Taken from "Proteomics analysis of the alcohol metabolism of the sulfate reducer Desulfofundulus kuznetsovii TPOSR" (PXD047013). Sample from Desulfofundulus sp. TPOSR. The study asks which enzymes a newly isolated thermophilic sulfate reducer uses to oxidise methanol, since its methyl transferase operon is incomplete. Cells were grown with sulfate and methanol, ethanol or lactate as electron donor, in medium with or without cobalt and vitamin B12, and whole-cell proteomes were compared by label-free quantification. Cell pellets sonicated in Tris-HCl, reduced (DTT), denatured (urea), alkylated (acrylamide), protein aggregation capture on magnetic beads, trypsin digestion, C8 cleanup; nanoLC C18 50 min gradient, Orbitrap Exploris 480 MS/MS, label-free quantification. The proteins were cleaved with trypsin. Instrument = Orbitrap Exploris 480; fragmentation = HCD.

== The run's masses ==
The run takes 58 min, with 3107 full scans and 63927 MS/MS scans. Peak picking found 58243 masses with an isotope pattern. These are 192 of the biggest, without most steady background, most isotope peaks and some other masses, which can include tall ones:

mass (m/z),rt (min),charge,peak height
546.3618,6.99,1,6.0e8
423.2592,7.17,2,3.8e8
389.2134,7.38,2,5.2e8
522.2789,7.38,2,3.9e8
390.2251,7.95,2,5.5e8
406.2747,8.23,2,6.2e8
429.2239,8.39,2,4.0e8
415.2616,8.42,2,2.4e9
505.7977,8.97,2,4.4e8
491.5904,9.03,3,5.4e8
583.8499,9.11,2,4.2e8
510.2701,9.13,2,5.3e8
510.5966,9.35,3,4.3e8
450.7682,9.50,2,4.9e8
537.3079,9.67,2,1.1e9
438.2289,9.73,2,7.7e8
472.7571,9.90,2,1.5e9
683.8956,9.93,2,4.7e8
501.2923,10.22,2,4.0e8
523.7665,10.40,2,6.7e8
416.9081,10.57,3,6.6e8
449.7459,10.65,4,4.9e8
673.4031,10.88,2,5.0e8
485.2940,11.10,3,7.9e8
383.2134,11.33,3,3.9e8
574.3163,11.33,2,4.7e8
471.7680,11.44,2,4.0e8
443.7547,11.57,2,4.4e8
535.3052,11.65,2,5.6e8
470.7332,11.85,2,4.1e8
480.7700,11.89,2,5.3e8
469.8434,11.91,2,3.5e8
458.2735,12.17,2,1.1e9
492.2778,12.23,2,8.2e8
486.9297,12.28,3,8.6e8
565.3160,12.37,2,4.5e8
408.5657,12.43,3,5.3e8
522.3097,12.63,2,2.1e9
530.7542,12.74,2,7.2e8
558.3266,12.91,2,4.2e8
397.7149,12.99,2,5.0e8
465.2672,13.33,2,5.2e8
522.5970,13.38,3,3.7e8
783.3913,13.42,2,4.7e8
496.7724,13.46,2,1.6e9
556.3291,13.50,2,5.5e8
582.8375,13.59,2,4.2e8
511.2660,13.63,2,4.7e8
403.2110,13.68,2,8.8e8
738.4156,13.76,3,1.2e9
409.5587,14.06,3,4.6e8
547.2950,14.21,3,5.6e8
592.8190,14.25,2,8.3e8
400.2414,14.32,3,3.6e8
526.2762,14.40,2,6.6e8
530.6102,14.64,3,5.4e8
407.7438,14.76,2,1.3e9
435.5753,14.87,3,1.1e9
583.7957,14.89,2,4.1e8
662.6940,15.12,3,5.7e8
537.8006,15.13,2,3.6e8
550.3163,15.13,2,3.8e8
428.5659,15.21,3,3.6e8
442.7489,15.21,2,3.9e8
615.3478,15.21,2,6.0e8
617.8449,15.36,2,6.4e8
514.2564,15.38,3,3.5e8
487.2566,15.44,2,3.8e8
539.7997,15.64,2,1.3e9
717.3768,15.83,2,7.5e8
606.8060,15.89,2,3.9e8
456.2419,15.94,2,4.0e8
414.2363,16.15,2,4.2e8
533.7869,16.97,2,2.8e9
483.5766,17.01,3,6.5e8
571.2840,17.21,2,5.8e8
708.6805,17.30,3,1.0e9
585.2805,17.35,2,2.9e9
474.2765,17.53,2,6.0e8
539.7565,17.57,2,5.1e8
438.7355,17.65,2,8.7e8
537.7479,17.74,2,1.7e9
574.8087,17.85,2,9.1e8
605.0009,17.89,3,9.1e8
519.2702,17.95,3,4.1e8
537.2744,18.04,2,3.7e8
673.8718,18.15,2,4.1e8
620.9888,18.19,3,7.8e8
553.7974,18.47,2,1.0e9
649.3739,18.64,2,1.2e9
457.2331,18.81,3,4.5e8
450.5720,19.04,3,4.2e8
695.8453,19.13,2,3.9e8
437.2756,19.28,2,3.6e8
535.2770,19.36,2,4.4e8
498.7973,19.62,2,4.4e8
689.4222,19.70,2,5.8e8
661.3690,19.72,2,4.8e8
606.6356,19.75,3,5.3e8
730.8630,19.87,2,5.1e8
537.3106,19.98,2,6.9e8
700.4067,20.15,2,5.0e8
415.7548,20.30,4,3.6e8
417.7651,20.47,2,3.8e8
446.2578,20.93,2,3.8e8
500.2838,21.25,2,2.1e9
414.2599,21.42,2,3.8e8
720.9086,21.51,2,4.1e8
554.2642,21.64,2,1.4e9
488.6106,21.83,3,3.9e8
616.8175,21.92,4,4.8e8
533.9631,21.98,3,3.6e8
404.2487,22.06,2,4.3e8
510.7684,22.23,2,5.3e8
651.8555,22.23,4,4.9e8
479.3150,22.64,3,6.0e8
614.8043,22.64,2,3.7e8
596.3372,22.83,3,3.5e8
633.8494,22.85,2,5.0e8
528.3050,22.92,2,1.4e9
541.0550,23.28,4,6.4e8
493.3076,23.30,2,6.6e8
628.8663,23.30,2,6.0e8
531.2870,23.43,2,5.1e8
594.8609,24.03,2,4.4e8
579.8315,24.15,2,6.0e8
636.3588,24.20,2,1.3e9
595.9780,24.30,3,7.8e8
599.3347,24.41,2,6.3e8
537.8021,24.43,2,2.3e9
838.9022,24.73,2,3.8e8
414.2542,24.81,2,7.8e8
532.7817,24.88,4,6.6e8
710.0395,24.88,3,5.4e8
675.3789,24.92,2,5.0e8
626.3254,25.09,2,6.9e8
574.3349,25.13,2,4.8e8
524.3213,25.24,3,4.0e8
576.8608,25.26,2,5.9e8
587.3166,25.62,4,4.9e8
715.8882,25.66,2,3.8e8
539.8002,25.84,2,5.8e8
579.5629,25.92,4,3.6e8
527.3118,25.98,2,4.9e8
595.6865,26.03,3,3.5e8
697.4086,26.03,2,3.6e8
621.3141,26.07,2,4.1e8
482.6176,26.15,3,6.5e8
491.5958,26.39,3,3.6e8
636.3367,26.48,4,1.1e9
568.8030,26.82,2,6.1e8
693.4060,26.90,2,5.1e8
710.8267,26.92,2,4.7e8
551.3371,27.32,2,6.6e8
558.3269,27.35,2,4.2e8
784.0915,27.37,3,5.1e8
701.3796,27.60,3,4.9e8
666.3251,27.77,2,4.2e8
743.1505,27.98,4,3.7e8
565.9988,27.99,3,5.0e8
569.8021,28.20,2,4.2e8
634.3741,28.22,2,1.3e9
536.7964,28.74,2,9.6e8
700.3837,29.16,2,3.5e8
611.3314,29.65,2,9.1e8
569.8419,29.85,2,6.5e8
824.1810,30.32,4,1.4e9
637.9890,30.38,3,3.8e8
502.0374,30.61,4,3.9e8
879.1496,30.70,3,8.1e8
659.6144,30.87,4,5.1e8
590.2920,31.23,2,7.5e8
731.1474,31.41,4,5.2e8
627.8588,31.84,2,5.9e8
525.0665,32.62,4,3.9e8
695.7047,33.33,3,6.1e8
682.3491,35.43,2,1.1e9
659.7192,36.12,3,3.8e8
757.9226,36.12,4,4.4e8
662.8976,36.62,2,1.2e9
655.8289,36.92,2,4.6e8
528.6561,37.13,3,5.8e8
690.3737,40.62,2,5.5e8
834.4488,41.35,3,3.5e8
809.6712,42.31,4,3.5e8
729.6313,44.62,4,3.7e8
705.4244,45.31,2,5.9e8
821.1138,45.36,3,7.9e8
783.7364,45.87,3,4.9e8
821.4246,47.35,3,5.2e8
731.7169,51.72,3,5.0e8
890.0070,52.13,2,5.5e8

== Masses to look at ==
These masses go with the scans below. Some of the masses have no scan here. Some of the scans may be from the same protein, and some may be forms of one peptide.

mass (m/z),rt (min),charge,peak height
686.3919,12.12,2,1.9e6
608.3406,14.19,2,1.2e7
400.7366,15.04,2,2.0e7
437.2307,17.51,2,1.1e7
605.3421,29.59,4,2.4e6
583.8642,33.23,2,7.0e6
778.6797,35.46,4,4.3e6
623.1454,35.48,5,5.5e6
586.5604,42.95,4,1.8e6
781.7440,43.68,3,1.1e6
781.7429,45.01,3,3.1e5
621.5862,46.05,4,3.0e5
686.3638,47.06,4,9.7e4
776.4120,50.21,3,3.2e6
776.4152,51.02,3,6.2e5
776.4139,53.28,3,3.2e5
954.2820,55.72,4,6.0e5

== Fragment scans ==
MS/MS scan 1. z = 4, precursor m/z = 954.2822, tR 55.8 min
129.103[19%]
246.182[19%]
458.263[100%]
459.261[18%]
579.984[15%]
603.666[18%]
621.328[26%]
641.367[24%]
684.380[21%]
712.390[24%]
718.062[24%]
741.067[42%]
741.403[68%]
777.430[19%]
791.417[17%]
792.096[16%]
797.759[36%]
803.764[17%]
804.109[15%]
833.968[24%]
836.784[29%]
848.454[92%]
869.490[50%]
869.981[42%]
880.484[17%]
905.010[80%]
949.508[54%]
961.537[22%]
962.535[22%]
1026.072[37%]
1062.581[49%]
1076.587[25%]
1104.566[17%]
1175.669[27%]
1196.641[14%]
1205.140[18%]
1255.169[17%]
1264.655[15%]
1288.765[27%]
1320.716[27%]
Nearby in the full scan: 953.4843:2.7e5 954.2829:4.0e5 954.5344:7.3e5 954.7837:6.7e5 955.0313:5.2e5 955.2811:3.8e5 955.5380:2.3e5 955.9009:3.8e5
Ranked matches:
1. TADKAVILGGDRADVALAALETSTSVLILTGGLYPDVK (prob. 0.90)
From: DRTGG domain-containing protein (SAMN02745219_01242, A0A1M6EMC6, Desulfofundulus thermosubterraneus)
Ions assigned:
129.103[19%] y1-H2O
246.182[19%] y2
458.263[100%] y4
459.261[18%] ?
579.984[15%] b18^3
603.666[18%] b19^3
621.328[26%] y5
641.367[24%] b20^3
684.380[21%] b21^3
712.390[24%] ?
718.062[24%] b22^3
741.067[42%] ?
741.403[68%] ?
777.430[19%] b16^2
791.417[17%] y7
792.096[16%] ?
797.759[36%] ?
803.764[17%] ?
804.109[15%] ?
833.968[24%] b17^2
836.784[29%] ?
848.454[92%] y8
869.490[50%] b18^2
869.981[42%] ?
880.484[17%] b27^3
905.010[80%] b19^2
949.508[54%] y9
961.537[22%] b20^2
962.535[22%] ?
1026.072[37%] b21^2
1062.581[49%] y10
1076.587[25%] b22^2
1104.566[17%] ?
1175.669[27%] y11
1196.641[14%] ?
1205.140[18%] b25-H2O^2
1255.169[17%] b26-NH3^2
1264.655[15%] ?
1288.765[27%] y12
1320.716[27%] ?

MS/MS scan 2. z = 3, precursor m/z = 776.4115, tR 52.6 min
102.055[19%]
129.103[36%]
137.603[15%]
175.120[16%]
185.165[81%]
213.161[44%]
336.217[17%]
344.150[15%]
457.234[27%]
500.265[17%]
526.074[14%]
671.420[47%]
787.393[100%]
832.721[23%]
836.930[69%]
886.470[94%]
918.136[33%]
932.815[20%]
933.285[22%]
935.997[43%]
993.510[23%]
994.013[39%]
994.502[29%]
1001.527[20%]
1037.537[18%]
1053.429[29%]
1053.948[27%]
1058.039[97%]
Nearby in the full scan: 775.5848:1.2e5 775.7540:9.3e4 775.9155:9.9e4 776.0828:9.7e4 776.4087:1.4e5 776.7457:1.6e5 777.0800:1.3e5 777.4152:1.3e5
Ranked matches:
1. LVEDVVVGAMTAE[Methyl]SALSYFRR (prob. 0.25)
2. LVEDVVVGAMTAESALSYFR[Methyl]R (prob. 0.10)
Positional isomers that this scan does not fully resolve.
From: DRTGG domain-containing protein (SAMN02745219_01242, A0A1M6EMC6, Desulfofundulus thermosubterraneus), if the peptide is right
Ions assigned (best match):
102.055[19%] immonium E
129.103[36%] ?
137.603[15%] ?
175.120[16%] y1
185.165[81%] a2
213.161[44%] b2
336.217[17%] ?
344.150[15%] ?
457.234[27%] b4
500.265[17%] y8^2
526.074[14%] ?
671.420[47%] ?
787.393[100%] y14^2
832.721[23%] ?
836.930[69%] y15^2
886.470[94%] y16^2
918.136[33%] ?
932.815[20%] ?
933.285[22%] ?
935.997[43%] y17^2
993.510[23%] y18^2
994.013[39%] y18^2 M+1
994.502[29%] ?
1001.527[20%] ?
1037.537[18%] ?
1053.429[29%] ?
1053.948[27%] ?
1058.039[97%] y19^2

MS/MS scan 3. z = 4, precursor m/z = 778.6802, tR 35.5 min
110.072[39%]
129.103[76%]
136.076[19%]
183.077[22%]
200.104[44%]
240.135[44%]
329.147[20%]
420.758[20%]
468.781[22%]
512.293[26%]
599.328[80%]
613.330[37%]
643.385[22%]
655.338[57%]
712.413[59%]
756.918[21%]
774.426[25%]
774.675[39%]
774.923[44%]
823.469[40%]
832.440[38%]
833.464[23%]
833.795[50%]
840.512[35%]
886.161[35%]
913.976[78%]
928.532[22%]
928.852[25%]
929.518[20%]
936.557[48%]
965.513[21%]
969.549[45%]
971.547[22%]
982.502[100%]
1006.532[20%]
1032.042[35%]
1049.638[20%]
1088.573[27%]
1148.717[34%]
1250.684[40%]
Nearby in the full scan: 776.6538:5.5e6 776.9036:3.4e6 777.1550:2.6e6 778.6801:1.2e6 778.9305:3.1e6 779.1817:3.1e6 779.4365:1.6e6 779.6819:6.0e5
Ranked matches:
1. AQEKGVPLILVHYDTYTTIEKISHLSR (prob. 0.99)
From: DRTGG domain-containing protein (SAMN02745219_01242, A0A1M6EMC6, Desulfofundulus thermosubterraneus)
Ions assigned:
110.072[39%] immonium H
129.103[76%] ?
136.076[19%] immonium Y
183.077[22%] b2-NH3
200.104[44%] b2
240.135[44%] ?
329.147[20%] b3
420.758[20%] y7^2
468.781[22%] b9^2
512.293[26%] y4
599.328[80%] y5
613.330[37%] b6
643.385[22%] b12^2
655.338[57%] y16^3
712.413[59%] y6
756.918[21%] ?
774.426[25%] precursor-NH3^4
774.675[39%] precursor-NH3^4 M+1
774.923[44%] y13^2
823.469[40%] b8
832.440[38%] y14^2
833.464[23%] ?
833.795[50%] y21^3
840.512[35%] y7
886.161[35%] ?
913.976[78%] y15^2
928.532[22%] y24^3
928.852[25%] ?
929.518[20%] ?
936.557[48%] b9
965.513[21%] ?
969.549[45%] y8
971.547[22%] y25^3
982.502[100%] y16^2
1006.532[20%] b18-H2O^2
1032.042[35%] y17^2
1049.638[20%] b10
1088.573[27%] y18^2
1148.717[34%] b11
1250.684[40%] ?

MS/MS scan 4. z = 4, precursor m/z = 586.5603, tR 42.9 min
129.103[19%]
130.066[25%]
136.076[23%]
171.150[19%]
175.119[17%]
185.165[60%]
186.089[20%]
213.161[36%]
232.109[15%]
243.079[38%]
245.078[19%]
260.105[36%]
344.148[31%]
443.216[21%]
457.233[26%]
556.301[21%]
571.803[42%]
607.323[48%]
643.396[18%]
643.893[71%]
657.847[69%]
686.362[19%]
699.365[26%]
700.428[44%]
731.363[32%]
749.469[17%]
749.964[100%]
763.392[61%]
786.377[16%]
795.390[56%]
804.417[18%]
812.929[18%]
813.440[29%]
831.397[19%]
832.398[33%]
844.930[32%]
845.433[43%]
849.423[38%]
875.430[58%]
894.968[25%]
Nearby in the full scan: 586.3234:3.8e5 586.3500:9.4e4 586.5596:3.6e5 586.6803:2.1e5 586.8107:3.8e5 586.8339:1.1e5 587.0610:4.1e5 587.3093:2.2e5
Ranked matches:
1. LVEDVVVGAM[Oxidation]TAE[Methyl]SALSYFRR (prob. 0.50)
2. LVEDVVVGAM[Oxidation]TAESALSYFR[Methyl]R (prob. 0.35)
Positional isomers that this scan does not fully resolve.
From: DRTGG domain-containing protein (SAMN02745219_01242, A0A1M6EMC6, Desulfofundulus thermosubterraneus)
Ions assigned (best match):
129.103[19%] ?
130.066[25%] ?
136.076[23%] immonium Y
171.150[19%] ?
175.119[17%] y1
185.165[60%] a2
186.089[20%] ?
213.161[36%] b2
232.109[15%] ?
243.079[38%] ?
245.078[19%] ?
260.105[36%] ?
344.148[31%] internal VED
443.216[21%] internal VEDV
457.233[26%] b4
556.301[21%] b5
571.803[42%] y9^2
607.323[48%] y10^2
643.396[18%] ?
643.893[71%] ?
657.847[69%] y11^2
686.362[19%] ?
699.365[26%] y12-CH4SO^2
700.428[44%] ?
731.363[32%] y12^2
749.469[17%] ?
749.964[100%] ?
763.392[61%] y14-CH4SO^2
786.377[16%] y14-H2O^2
795.390[56%] y14^2
804.417[18%] ?
812.929[18%] y15-CH4SO^2
813.440[29%] ?
831.397[19%] ?
832.398[33%] ?
844.930[32%] y15^2
845.433[43%] y15^2 M+1
849.423[38%] ?
875.430[58%] ?
894.968[25%] ?

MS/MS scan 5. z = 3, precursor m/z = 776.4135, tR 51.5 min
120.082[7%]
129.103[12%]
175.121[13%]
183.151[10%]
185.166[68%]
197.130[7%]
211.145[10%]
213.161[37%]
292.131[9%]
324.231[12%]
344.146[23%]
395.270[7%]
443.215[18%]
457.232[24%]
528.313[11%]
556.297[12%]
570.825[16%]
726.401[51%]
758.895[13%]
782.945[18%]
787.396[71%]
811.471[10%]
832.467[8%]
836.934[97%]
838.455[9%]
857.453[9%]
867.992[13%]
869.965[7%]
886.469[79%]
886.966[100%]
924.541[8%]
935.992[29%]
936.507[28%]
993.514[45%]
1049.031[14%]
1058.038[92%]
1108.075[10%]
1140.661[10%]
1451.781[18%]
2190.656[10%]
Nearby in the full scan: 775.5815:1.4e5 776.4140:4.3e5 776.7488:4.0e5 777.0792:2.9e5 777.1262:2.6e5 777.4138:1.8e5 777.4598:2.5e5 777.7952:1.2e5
Ranked matches:
1. LVEDVVVGAMTAESALSYFR[Methyl]R (prob. 0.25)
2. LVEDVVVGAMTAE[Methyl]SALSYFRR (prob. 0.10)
Positional isomers that this scan does not fully resolve.
From: DRTGG domain-containing protein (SAMN02745219_01242, A0A1M6EMC6, Desulfofundulus thermosubterraneus), if the peptide is right
Ions assigned (best match):
120.082[7%] immonium F
129.103[12%] ?
175.121[13%] y1
183.151[10%] ?
185.166[68%] a2
197.130[7%] ?
211.145[10%] ?
213.161[37%] b2
292.131[9%] ?
324.231[12%] ?
344.146[23%] internal VED
395.270[7%] ?
443.215[18%] internal VEDV
457.232[24%] b4
528.313[11%] ?
556.297[12%] b5
570.825[16%] ?
726.401[51%] ?
758.895[13%] y13^2
782.945[18%] ?
787.396[71%] y14^2
811.471[10%] b8
832.467[8%] ?
836.934[97%] y15^2
838.455[9%] y6-NH3
857.453[9%] ?
867.992[13%] ?
869.965[7%] ?
886.469[79%] y16^2
886.966[100%] y16^2 M+1
924.541[8%] ?
935.992[29%] y17^2
936.507[28%] ?
993.514[45%] y18^2
1049.031[14%] y19-H2O^2
1058.038[92%] y19^2
1108.075[10%] ?
1140.661[10%] ?
1451.781[18%] ?
2190.656[10%] ?

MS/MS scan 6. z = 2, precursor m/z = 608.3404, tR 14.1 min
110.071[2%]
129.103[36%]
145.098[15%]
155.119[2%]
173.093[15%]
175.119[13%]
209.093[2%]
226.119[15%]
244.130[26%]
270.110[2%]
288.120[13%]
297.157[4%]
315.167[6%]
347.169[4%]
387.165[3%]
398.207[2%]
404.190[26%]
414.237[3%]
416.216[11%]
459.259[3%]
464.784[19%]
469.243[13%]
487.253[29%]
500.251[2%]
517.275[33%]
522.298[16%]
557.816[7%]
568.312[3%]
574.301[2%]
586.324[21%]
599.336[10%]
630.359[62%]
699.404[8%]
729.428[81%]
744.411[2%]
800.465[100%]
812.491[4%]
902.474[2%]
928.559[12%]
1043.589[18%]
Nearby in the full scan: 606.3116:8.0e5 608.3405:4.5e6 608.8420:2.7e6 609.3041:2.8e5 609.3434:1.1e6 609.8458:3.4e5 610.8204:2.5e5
Ranked matches:
1. TADKAVILGGDR (prob. 0.99)
From: DRTGG domain-containing protein (SAMN02745219_01242, A0A1M6EMC6, Desulfofundulus thermosubterraneus)
Ions assigned:
110.071[2%] ?
129.103[36%] ?
145.098[15%] a2
155.119[2%] ?
173.093[15%] b2
175.119[13%] y1
209.093[2%] ?
226.119[15%] ?
244.130[26%] internal DK
270.110[2%] b3-H2O
288.120[13%] b3
297.157[4%] ?
315.167[6%] internal ADK
347.169[4%] y3
387.165[3%] y4-NH3
398.207[2%] b4-H2O
404.190[26%] y4
414.237[3%] internal DKAV
416.216[11%] b4
459.259[3%] a5
464.784[19%] y9^2
469.243[13%] b5-H2O
487.253[29%] b5
500.251[2%] y5-NH3
517.275[33%] y5
522.298[16%] y10^2
557.816[7%] y11^2
568.312[3%] b6-H2O
574.301[2%] ?
586.324[21%] b6
599.336[10%] precursor-H2O^2
630.359[62%] y6
699.404[8%] b7
729.428[81%] y7
744.411[2%] ?
800.465[100%] y8
812.491[4%] b8
902.474[2%] ?
928.559[12%] y9
1043.589[18%] y10

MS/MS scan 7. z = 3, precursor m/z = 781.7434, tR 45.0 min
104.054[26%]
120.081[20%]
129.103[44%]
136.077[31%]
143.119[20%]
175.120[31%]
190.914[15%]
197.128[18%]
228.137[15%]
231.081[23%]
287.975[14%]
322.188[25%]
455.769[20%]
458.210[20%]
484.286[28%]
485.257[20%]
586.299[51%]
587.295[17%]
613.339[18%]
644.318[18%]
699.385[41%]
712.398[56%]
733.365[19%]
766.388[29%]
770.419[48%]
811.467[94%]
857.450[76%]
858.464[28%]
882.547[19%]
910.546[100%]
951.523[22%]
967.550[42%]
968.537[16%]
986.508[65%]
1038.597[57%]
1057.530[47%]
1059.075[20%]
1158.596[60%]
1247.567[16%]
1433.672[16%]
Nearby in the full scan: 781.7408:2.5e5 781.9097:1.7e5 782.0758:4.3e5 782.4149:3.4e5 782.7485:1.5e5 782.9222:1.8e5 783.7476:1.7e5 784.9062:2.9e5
Ranked matches: unknown

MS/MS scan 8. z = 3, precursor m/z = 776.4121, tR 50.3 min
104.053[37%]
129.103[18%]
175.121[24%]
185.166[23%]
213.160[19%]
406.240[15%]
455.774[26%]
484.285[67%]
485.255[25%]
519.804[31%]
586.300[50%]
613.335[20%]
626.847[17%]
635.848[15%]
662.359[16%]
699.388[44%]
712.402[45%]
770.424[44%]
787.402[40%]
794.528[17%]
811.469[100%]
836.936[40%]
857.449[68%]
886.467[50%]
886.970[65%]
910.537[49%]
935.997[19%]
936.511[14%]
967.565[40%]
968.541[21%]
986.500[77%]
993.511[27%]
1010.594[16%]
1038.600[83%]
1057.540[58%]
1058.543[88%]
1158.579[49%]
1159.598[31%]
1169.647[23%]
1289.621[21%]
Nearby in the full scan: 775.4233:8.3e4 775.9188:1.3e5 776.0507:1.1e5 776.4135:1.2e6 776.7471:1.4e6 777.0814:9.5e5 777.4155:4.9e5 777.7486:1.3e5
Ranked matches: none found

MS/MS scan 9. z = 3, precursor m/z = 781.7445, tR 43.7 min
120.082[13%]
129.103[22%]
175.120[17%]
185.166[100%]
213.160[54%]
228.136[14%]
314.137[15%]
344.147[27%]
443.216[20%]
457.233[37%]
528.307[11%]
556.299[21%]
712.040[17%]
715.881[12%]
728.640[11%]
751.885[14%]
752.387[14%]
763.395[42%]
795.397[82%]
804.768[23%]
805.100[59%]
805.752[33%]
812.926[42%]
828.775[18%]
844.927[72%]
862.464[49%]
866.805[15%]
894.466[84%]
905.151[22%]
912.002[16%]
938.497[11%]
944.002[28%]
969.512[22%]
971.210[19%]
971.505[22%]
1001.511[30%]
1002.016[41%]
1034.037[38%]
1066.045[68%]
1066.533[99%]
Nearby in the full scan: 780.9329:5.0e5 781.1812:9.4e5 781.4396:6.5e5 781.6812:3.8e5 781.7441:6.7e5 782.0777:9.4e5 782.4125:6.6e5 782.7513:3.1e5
Ranked matches:
1. LVEDVVVGAM[Oxidation]TAE[Methyl]SALSYFRR (prob. 0.20)
2. LVEDVVVGAM[Oxidation]TAESALSYFR[Methyl]R (prob. 0.15)
Positional isomers that this scan does not fully resolve.
From: DRTGG domain-containing protein (SAMN02745219_01242, A0A1M6EMC6, Desulfofundulus thermosubterraneus), if the peptide is right
Ions assigned (best match):
120.082[13%] immonium F
129.103[22%] ?
175.120[17%] y1
185.166[100%] a2
213.160[54%] b2
228.136[14%] internal VGA
314.137[15%] ?
344.147[27%] internal VED
443.216[20%] internal VEDV
457.233[37%] b4
528.307[11%] a5
556.299[21%] b5
712.040[17%] ?
715.881[12%] ?
728.640[11%] ?
751.885[14%] ?
752.387[14%] ?
763.395[42%] y14-CH4SO^2
795.397[82%] y14^2
804.768[23%] ?
805.100[59%] ?
805.752[33%] ?
812.926[42%] y15-CH4SO^2
828.775[18%] ?
844.927[72%] y15^2
862.464[49%] y16-CH4SO^2
866.805[15%] ?
894.466[84%] y16^2
905.151[22%] ?
912.002[16%] y17-CH4SO^2
938.497[11%] ?
944.002[28%] y17^2
969.512[22%] y18-CH4SO^2
971.210[19%] ?
971.505[22%] ?
1001.511[30%] y18^2
1002.016[41%] y18^2 M+1
1034.037[38%] y19-CH4SO^2
1066.045[68%] y19^2
1066.533[99%] ?

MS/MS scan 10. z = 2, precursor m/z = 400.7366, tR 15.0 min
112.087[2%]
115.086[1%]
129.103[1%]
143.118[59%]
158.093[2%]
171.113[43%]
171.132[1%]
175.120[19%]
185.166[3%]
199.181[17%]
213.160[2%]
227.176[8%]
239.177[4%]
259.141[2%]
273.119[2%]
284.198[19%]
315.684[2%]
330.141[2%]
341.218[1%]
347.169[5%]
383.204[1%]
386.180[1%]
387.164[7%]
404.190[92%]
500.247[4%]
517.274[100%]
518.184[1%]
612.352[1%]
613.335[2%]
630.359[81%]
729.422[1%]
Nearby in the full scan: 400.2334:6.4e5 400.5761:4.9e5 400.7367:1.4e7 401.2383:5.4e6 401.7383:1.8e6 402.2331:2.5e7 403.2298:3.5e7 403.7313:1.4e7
Compared with scan 6, the neutral mass is about 415.21 Da lighter. Shared peaks include scan 6's y1, y3, y4, y5, y6 and y7. Moved by the same mass: that scan's b6 to 171.11 (b2 here), b7 to 284.20 (b3 here).
Ranked matches:
1. AVILGGDR (prob. 0.99)
From: DRTGG domain-containing protein (SAMN02745219_01242, A0A1M6EMC6, Desulfofundulus thermosubterraneus)
Ions assigned:
112.087[2%] immonium R-NH3
115.086[1%] ?
129.103[1%] ?
143.118[59%] a2
158.093[2%] y1-NH3
171.113[43%] b2
171.132[1%] ?
175.120[19%] y1
185.166[3%] internal VI-CO
199.181[17%] internal IL-CO
213.160[2%] internal VI
227.176[8%] internal IL
239.177[4%] ?
259.141[2%] y5^2
273.119[2%] y2-NH3
284.198[19%] b3
315.684[2%] y6^2
330.141[2%] y3-NH3
341.218[1%] internal ILGG
347.169[5%] y3
383.204[1%] ?
386.180[1%] y4-H2O
387.164[7%] y4-NH3
404.190[92%] y4
500.247[4%] y5-NH3
517.274[100%] y5
518.184[1%] ?
612.352[1%] y6-H2O
613.335[2%] y6-NH3
630.359[81%] y6
729.422[1%] y7

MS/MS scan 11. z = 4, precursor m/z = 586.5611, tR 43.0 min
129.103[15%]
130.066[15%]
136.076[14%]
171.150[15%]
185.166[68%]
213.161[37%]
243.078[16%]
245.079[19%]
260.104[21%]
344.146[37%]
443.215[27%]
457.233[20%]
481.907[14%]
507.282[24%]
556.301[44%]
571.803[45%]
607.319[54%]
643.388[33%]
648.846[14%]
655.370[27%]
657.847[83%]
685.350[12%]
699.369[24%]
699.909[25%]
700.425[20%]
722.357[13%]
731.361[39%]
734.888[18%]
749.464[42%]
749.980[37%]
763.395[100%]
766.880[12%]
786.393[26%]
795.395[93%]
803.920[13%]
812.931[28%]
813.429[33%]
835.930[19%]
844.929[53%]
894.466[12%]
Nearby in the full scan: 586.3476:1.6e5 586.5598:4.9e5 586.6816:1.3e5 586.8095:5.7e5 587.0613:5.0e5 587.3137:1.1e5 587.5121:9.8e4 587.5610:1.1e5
Ranked matches:
1. LVEDVVVGAM[Oxidation]TAESALSYFR[Methyl]R (prob. 0.55)
2. LVEDVVVGAM[Oxidation]TAE[Methyl]SALSYFRR (prob. 0.10)
3. LVEDVVVGAM[Oxidation]TAESALSYFRR[Methyl] (prob. 0.05)
Positional isomers that this scan does not fully resolve.
From: DRTGG domain-containing protein (SAMN02745219_01242, A0A1M6EMC6, Desulfofundulus thermosubterraneus), if the peptide is right
Ions assigned (best match):
129.103[15%] ?
130.066[15%] ?
136.076[14%] immonium Y
171.150[15%] ?
185.166[68%] a2
213.161[37%] b2
243.078[16%] ?
245.079[19%] internal ED
260.104[21%] ?
344.146[37%] internal VED
443.215[27%] internal VEDV
457.233[20%] b4
481.907[14%] ?
507.282[24%] y8^2
556.301[44%] b5
571.803[45%] y9^2
607.319[54%] y10^2
643.388[33%] ?
648.846[14%] y11-H2O^2
655.370[27%] b6
657.847[83%] y11^2
685.350[12%] ?
699.369[24%] y12-CH4SO^2
699.909[25%] ?
700.425[20%] ?
722.357[13%] y12-H2O^2
731.361[39%] y12^2
734.888[18%] y13-CH4SO^2
749.464[42%] ?
749.980[37%] ?
763.395[100%] y14-CH4SO^2
766.880[12%] y13^2
786.393[26%] y14-H2O^2
795.395[93%] y14^2
803.920[13%] ?
812.931[28%] y15-CH4SO^2
813.429[33%] y15-CH4SO^2 M+1
835.930[19%] y15-H2O^2
844.929[53%] y15^2
894.466[12%] y16^2

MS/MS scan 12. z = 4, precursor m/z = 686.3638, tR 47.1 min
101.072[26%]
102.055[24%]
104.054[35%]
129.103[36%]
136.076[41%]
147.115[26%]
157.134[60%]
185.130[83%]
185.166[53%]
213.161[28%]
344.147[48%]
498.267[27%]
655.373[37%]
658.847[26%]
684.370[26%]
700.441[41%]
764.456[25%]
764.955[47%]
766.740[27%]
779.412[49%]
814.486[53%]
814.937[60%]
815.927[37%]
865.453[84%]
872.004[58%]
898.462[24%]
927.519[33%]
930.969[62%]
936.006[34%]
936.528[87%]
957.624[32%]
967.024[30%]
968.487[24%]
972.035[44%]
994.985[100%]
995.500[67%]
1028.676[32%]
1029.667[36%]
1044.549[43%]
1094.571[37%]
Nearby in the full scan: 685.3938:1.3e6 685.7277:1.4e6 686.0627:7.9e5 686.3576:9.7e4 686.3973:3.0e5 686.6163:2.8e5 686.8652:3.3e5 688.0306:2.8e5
Ranked matches:
1. LVEDVVVGAMTAESALSYFRRTAD[Methyl]K (prob. 0.15)
2. LVEDVVVGAMTAE[Methyl]SALSYFRRTADK (prob. 0.10)
3. LVEDVVVGAMTAESALSYFRR[Methyl]TADK (prob. 0.05)
4. LVEDVVVGAMTAESALSYFR[Methyl]RTADK (prob. 0.05)
Positional isomers that this scan does not fully resolve.
From: DRTGG domain-containing protein (SAMN02745219_01242, A0A1M6EMC6, Desulfofundulus thermosubterraneus), if the peptide is right
Ions assigned (best match):
101.072[26%] ?
102.055[24%] immonium E
104.054[35%] immonium M
129.103[36%] y1-H2O
136.076[41%] immonium Y
147.115[26%] y1
157.134[60%] ?
185.130[83%] ?
185.166[53%] a2
213.161[28%] b2
344.147[48%] internal VED
498.267[27%] ?
655.373[37%] b6
658.847[26%] ?
684.370[26%] ?
700.441[41%] ?
764.456[25%] ?
764.955[47%] ?
766.740[27%] ?
779.412[49%] y13^2
814.486[53%] ?
814.937[60%] y14^2
815.927[37%] ?
865.453[84%] y15^2
872.004[58%] ?
898.462[24%] ?
927.519[33%] ?
930.969[62%] y16^2
936.006[34%] ?
936.528[87%] ?
957.624[32%] ?
967.024[30%] ?
968.487[24%] ?
972.035[44%] ?
994.985[100%] ?
995.500[67%] ?
1028.676[32%] ?
1029.667[36%] ?
1044.549[43%] y19^2
1094.571[37%] ?

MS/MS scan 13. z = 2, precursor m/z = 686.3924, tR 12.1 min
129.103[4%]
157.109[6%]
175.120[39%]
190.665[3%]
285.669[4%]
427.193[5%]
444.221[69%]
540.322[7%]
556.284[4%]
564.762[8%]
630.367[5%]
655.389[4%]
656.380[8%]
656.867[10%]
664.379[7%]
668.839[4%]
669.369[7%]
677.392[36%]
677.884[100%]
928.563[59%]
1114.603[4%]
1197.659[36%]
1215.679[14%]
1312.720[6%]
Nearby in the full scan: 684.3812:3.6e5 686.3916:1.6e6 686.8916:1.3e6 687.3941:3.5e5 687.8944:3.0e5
Compared with scan 6, this peptide measures about 156.10 Da heavier. The peaks in common include that scan's y1, y6 and y9. Shifted by that mass: that scan's b3 to 444.22 (b4 here).
Ranked matches:
1. RTADKAVILGGDR (prob. 0.90)
From: DRTGG domain-containing protein (SAMN02745219_01242, A0A1M6EMC6, Desulfofundulus thermosubterraneus)
Ions assigned:
129.103[4%] ?
157.109[6%] y1-H2O
175.120[39%] y1
190.665[3%] ?
285.669[4%] ?
427.193[5%] b4-NH3
444.221[69%] b4
540.322[7%] ?
556.284[4%] ?
564.762[8%] ?
630.367[5%] y6
655.389[4%] ?
656.380[8%] ?
656.867[10%] ?
664.379[7%] ?
668.839[4%] ?
669.369[7%] ?
677.392[36%] precursor-H2O^2
677.884[100%] precursor-NH3^2
928.563[59%] y9
1114.603[4%] y11
1197.659[36%] b12
1215.679[14%] y12
1312.720[6%] ?

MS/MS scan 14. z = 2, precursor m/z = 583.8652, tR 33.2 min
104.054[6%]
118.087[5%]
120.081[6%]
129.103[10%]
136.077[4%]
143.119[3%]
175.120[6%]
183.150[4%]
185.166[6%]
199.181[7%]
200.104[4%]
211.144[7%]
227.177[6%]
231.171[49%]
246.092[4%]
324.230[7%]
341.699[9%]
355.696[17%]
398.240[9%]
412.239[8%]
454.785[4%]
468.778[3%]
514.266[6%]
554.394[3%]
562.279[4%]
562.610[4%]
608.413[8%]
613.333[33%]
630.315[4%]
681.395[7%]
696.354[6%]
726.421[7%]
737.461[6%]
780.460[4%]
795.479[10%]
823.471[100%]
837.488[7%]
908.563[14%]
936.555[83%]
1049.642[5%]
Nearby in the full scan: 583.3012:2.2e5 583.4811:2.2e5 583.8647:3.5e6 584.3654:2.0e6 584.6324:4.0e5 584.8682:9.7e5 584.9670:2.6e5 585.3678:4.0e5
Against scan 3, the neutral mass is about 1944.98 Da lighter. Recurring here: that scan's b2, b6, b8, b9, b9^2 and b10.
Ranked matches:
1. AQEKGVPLILV (prob. 0.99)
From: DRTGG domain-containing protein (SAMN02745219_01242, A0A1M6EMC6, Desulfofundulus thermosubterraneus)
Ions assigned:
104.054[6%] ?
118.087[5%] y1
120.081[6%] ?
129.103[10%] ?
136.077[4%] ?
143.119[3%] ?
175.120[6%] ?
183.150[4%] internal PL-CO
185.166[6%] ?
199.181[7%] internal LI-CO
200.104[4%] b2
211.144[7%] internal PL
227.177[6%] internal LI
231.171[49%] y2
246.092[4%] ?
324.230[7%] internal PLI
341.699[9%] ?
355.696[17%] b7^2
398.240[9%] ?
412.239[8%] b8^2
454.785[4%] ?
468.778[3%] b9^2
514.266[6%] b5
554.394[3%] y5
562.279[4%] ?
562.610[4%] ?
608.413[8%] ?
613.333[33%] b6
630.315[4%] ?
681.395[7%] ?
696.354[6%] ?
726.421[7%] ?
737.461[6%] ?
780.460[4%] ?
795.479[10%] a8
823.471[100%] b8
837.488[7%] ?
908.563[14%] a9
936.555[83%] b9
1049.642[5%] b10

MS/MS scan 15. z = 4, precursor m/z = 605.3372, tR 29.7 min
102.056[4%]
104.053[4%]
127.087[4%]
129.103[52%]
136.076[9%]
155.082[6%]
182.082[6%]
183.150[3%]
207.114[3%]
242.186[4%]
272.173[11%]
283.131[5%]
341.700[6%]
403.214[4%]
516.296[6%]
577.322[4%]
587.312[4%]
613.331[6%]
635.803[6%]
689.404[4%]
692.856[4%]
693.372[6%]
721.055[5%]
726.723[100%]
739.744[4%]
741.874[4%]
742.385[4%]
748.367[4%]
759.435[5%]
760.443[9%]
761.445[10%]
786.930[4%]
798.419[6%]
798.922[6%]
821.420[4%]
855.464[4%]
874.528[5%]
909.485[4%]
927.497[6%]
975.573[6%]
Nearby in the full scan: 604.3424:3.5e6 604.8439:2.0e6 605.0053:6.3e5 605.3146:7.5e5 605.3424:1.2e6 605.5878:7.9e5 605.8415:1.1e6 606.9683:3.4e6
Against scan 3, this peptide measures about 693.37 Da lighter. Recurring here: that scan's b6. Moved by the same mass, divided by the ion's charge: that scan's y16^2 to 635.80 (y10^2 here), y18^2 to 741.87 (y12^2 here).
Ranked matches:
1. AQEKGVPLILVHYDTYTTIEK (prob. 0.60)
From: DRTGG domain-containing protein (SAMN02745219_01242, A0A1M6EMC6, Desulfofundulus thermosubterraneus), if the peptide is right
Ions assigned:
102.056[4%] immonium E
104.053[4%] ?
127.087[4%] ?
129.103[52%] y1-H2O
136.076[9%] immonium Y
155.082[6%] ?
182.082[6%] ?
183.150[3%] ?
207.114[3%] ?
242.186[4%] ?
272.173[11%] ?
283.131[5%] ?
341.700[6%] ?
403.214[4%] ?
516.296[6%] ?
577.322[4%] ?
587.312[4%] ?
613.331[6%] b6
635.803[6%] y10^2
689.404[4%] ?
692.856[4%] ?
693.372[6%] ?
721.055[5%] ?
726.723[100%] ?
739.744[4%] ?
741.874[4%] y12^2
742.385[4%] ?
748.367[4%] ?
759.435[5%] ?
760.443[9%] ?
761.445[10%] ?
786.930[4%] ?
798.419[6%] y13^2
798.922[6%] y13^2 M+1
821.420[4%] ?
855.464[4%] ?
874.528[5%] ?
909.485[4%] ?
927.497[6%] ?
975.573[6%] ?

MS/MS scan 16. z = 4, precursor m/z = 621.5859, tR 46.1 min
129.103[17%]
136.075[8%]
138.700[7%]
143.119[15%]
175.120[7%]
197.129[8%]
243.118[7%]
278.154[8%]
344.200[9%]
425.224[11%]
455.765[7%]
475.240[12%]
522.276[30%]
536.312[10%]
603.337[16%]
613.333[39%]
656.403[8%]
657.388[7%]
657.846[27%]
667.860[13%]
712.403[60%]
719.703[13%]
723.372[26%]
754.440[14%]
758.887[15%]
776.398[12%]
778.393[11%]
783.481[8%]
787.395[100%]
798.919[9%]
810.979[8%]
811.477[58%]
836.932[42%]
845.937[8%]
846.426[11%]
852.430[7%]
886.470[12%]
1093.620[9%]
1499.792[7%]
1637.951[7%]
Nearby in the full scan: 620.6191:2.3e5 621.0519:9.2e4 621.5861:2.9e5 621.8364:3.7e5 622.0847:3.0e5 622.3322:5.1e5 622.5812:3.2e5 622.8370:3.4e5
Ranked matches:
1. RLVEDVVVGAMTAE[Methyl]SALSYFRR (prob. 0.20)
2. RLVEDVVVGAMTAESALSYFR[Methyl]R (prob. 0.15)
Positional isomers that this scan does not fully resolve.
From: DRTGG domain-containing protein (SAMN02745219_01242, A0A1M6EMC6, Desulfofundulus thermosubterraneus), if the peptide is right
Ions assigned (best match):
129.103[17%] ?
136.075[8%] immonium Y
138.700[7%] ?
143.119[15%] ?
175.120[7%] y1
197.129[8%] ?
243.118[7%] ?
278.154[8%] ?
344.200[9%] ?
425.224[11%] ?
455.765[7%] ?
475.240[12%] ?
522.276[30%] ?
536.312[10%] ?
603.337[16%] ?
613.333[39%] b5
656.403[8%] ?
657.388[7%] ?
657.846[27%] y11^2
667.860[13%] ?
712.403[60%] b6
719.703[13%] ?
723.372[26%] y12^2
754.440[14%] ?
758.887[15%] y13^2
776.398[12%] y21^3
778.393[11%] y14-H2O^2
783.481[8%] a7
787.395[100%] y14^2
798.919[9%] ?
810.979[8%] ?
811.477[58%] b7
836.932[42%] y15^2
845.937[8%] ?
846.426[11%] ?
852.430[7%] ?
886.470[12%] y16^2
1093.620[9%] ?
1499.792[7%] ?
1637.951[7%] ?

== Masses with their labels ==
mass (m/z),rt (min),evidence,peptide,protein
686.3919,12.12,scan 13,RTADKAVILGGDR,DRTGG domain-containing protein (A0A1M6EMC6)
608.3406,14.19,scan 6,TADKAVILGGDR,DRTGG domain-containing protein (A0A1M6EMC6)
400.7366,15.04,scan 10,AVILGGDR,DRTGG domain-containing protein (A0A1M6EMC6)
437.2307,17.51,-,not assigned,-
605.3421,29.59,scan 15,AQEKGVPLILVHYDTYTTIEK (uncertain),"DRTGG domain-containing protein (A0A1M6EMC6), if the peptide is right"
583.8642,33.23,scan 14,AQEKGVPLILV,DRTGG domain-containing protein (A0A1M6EMC6)
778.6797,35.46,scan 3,AQEKGVPLILVHYDTYTTIEKISHLSR,DRTGG domain-containing protein (A0A1M6EMC6)
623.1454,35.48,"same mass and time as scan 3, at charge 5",AQEKGVPLILVHYDTYTTIEKISHLSR,DRTGG domain-containing protein (A0A1M6EMC6)
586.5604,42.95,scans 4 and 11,LVEDVVVGAM[Oxidation]TAESALSYFR[Methyl]R (uncertain),"DRTGG domain-containing protein (A0A1M6EMC6), if the peptide is right"
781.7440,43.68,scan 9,LVEDVVVGAM[Oxidation]TAE[Methyl]SALSYFRR (only a guess),"DRTGG domain-containing protein (A0A1M6EMC6), if the peptide is right"
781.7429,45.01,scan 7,not assigned,-
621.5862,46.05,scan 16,RLVEDVVVGAMTAE[Methyl]SALSYFRR (only a guess),"DRTGG domain-containing protein (A0A1M6EMC6), if the peptide is right"
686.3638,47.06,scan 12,LVEDVVVGAMTAESALSYFRRTAD[Methyl]K (only a guess),"DRTGG domain-containing protein (A0A1M6EMC6), if the peptide is right"
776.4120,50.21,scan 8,not assigned,-
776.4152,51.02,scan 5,LVEDVVVGAMTAESALSYFR[Methyl]R (only a guess),"DRTGG domain-containing protein (A0A1M6EMC6), if the peptide is right"
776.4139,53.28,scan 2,LVEDVVVGAMTAE[Methyl]SALSYFRR (only a guess),"DRTGG domain-containing protein (A0A1M6EMC6), if the peptide is right"
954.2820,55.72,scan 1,TADKAVILGGDRADVALAALETSTSVLILTGGLYPDVK,DRTGG domain-containing protein (A0A1M6EMC6)

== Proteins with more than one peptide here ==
- Scans 1, 3, 4, 6, 10, 13 and 14: 7 peptides of DRTGG domain-containing protein (SAMN02745219_01242, A0A1M6EMC6, Desulfofundulus thermosubterraneus). These scans cover residues 229-287 and 292-318 of its 349 residues. Scans 2, 5, 9, 11, 12, 15 and 16 may belong here too.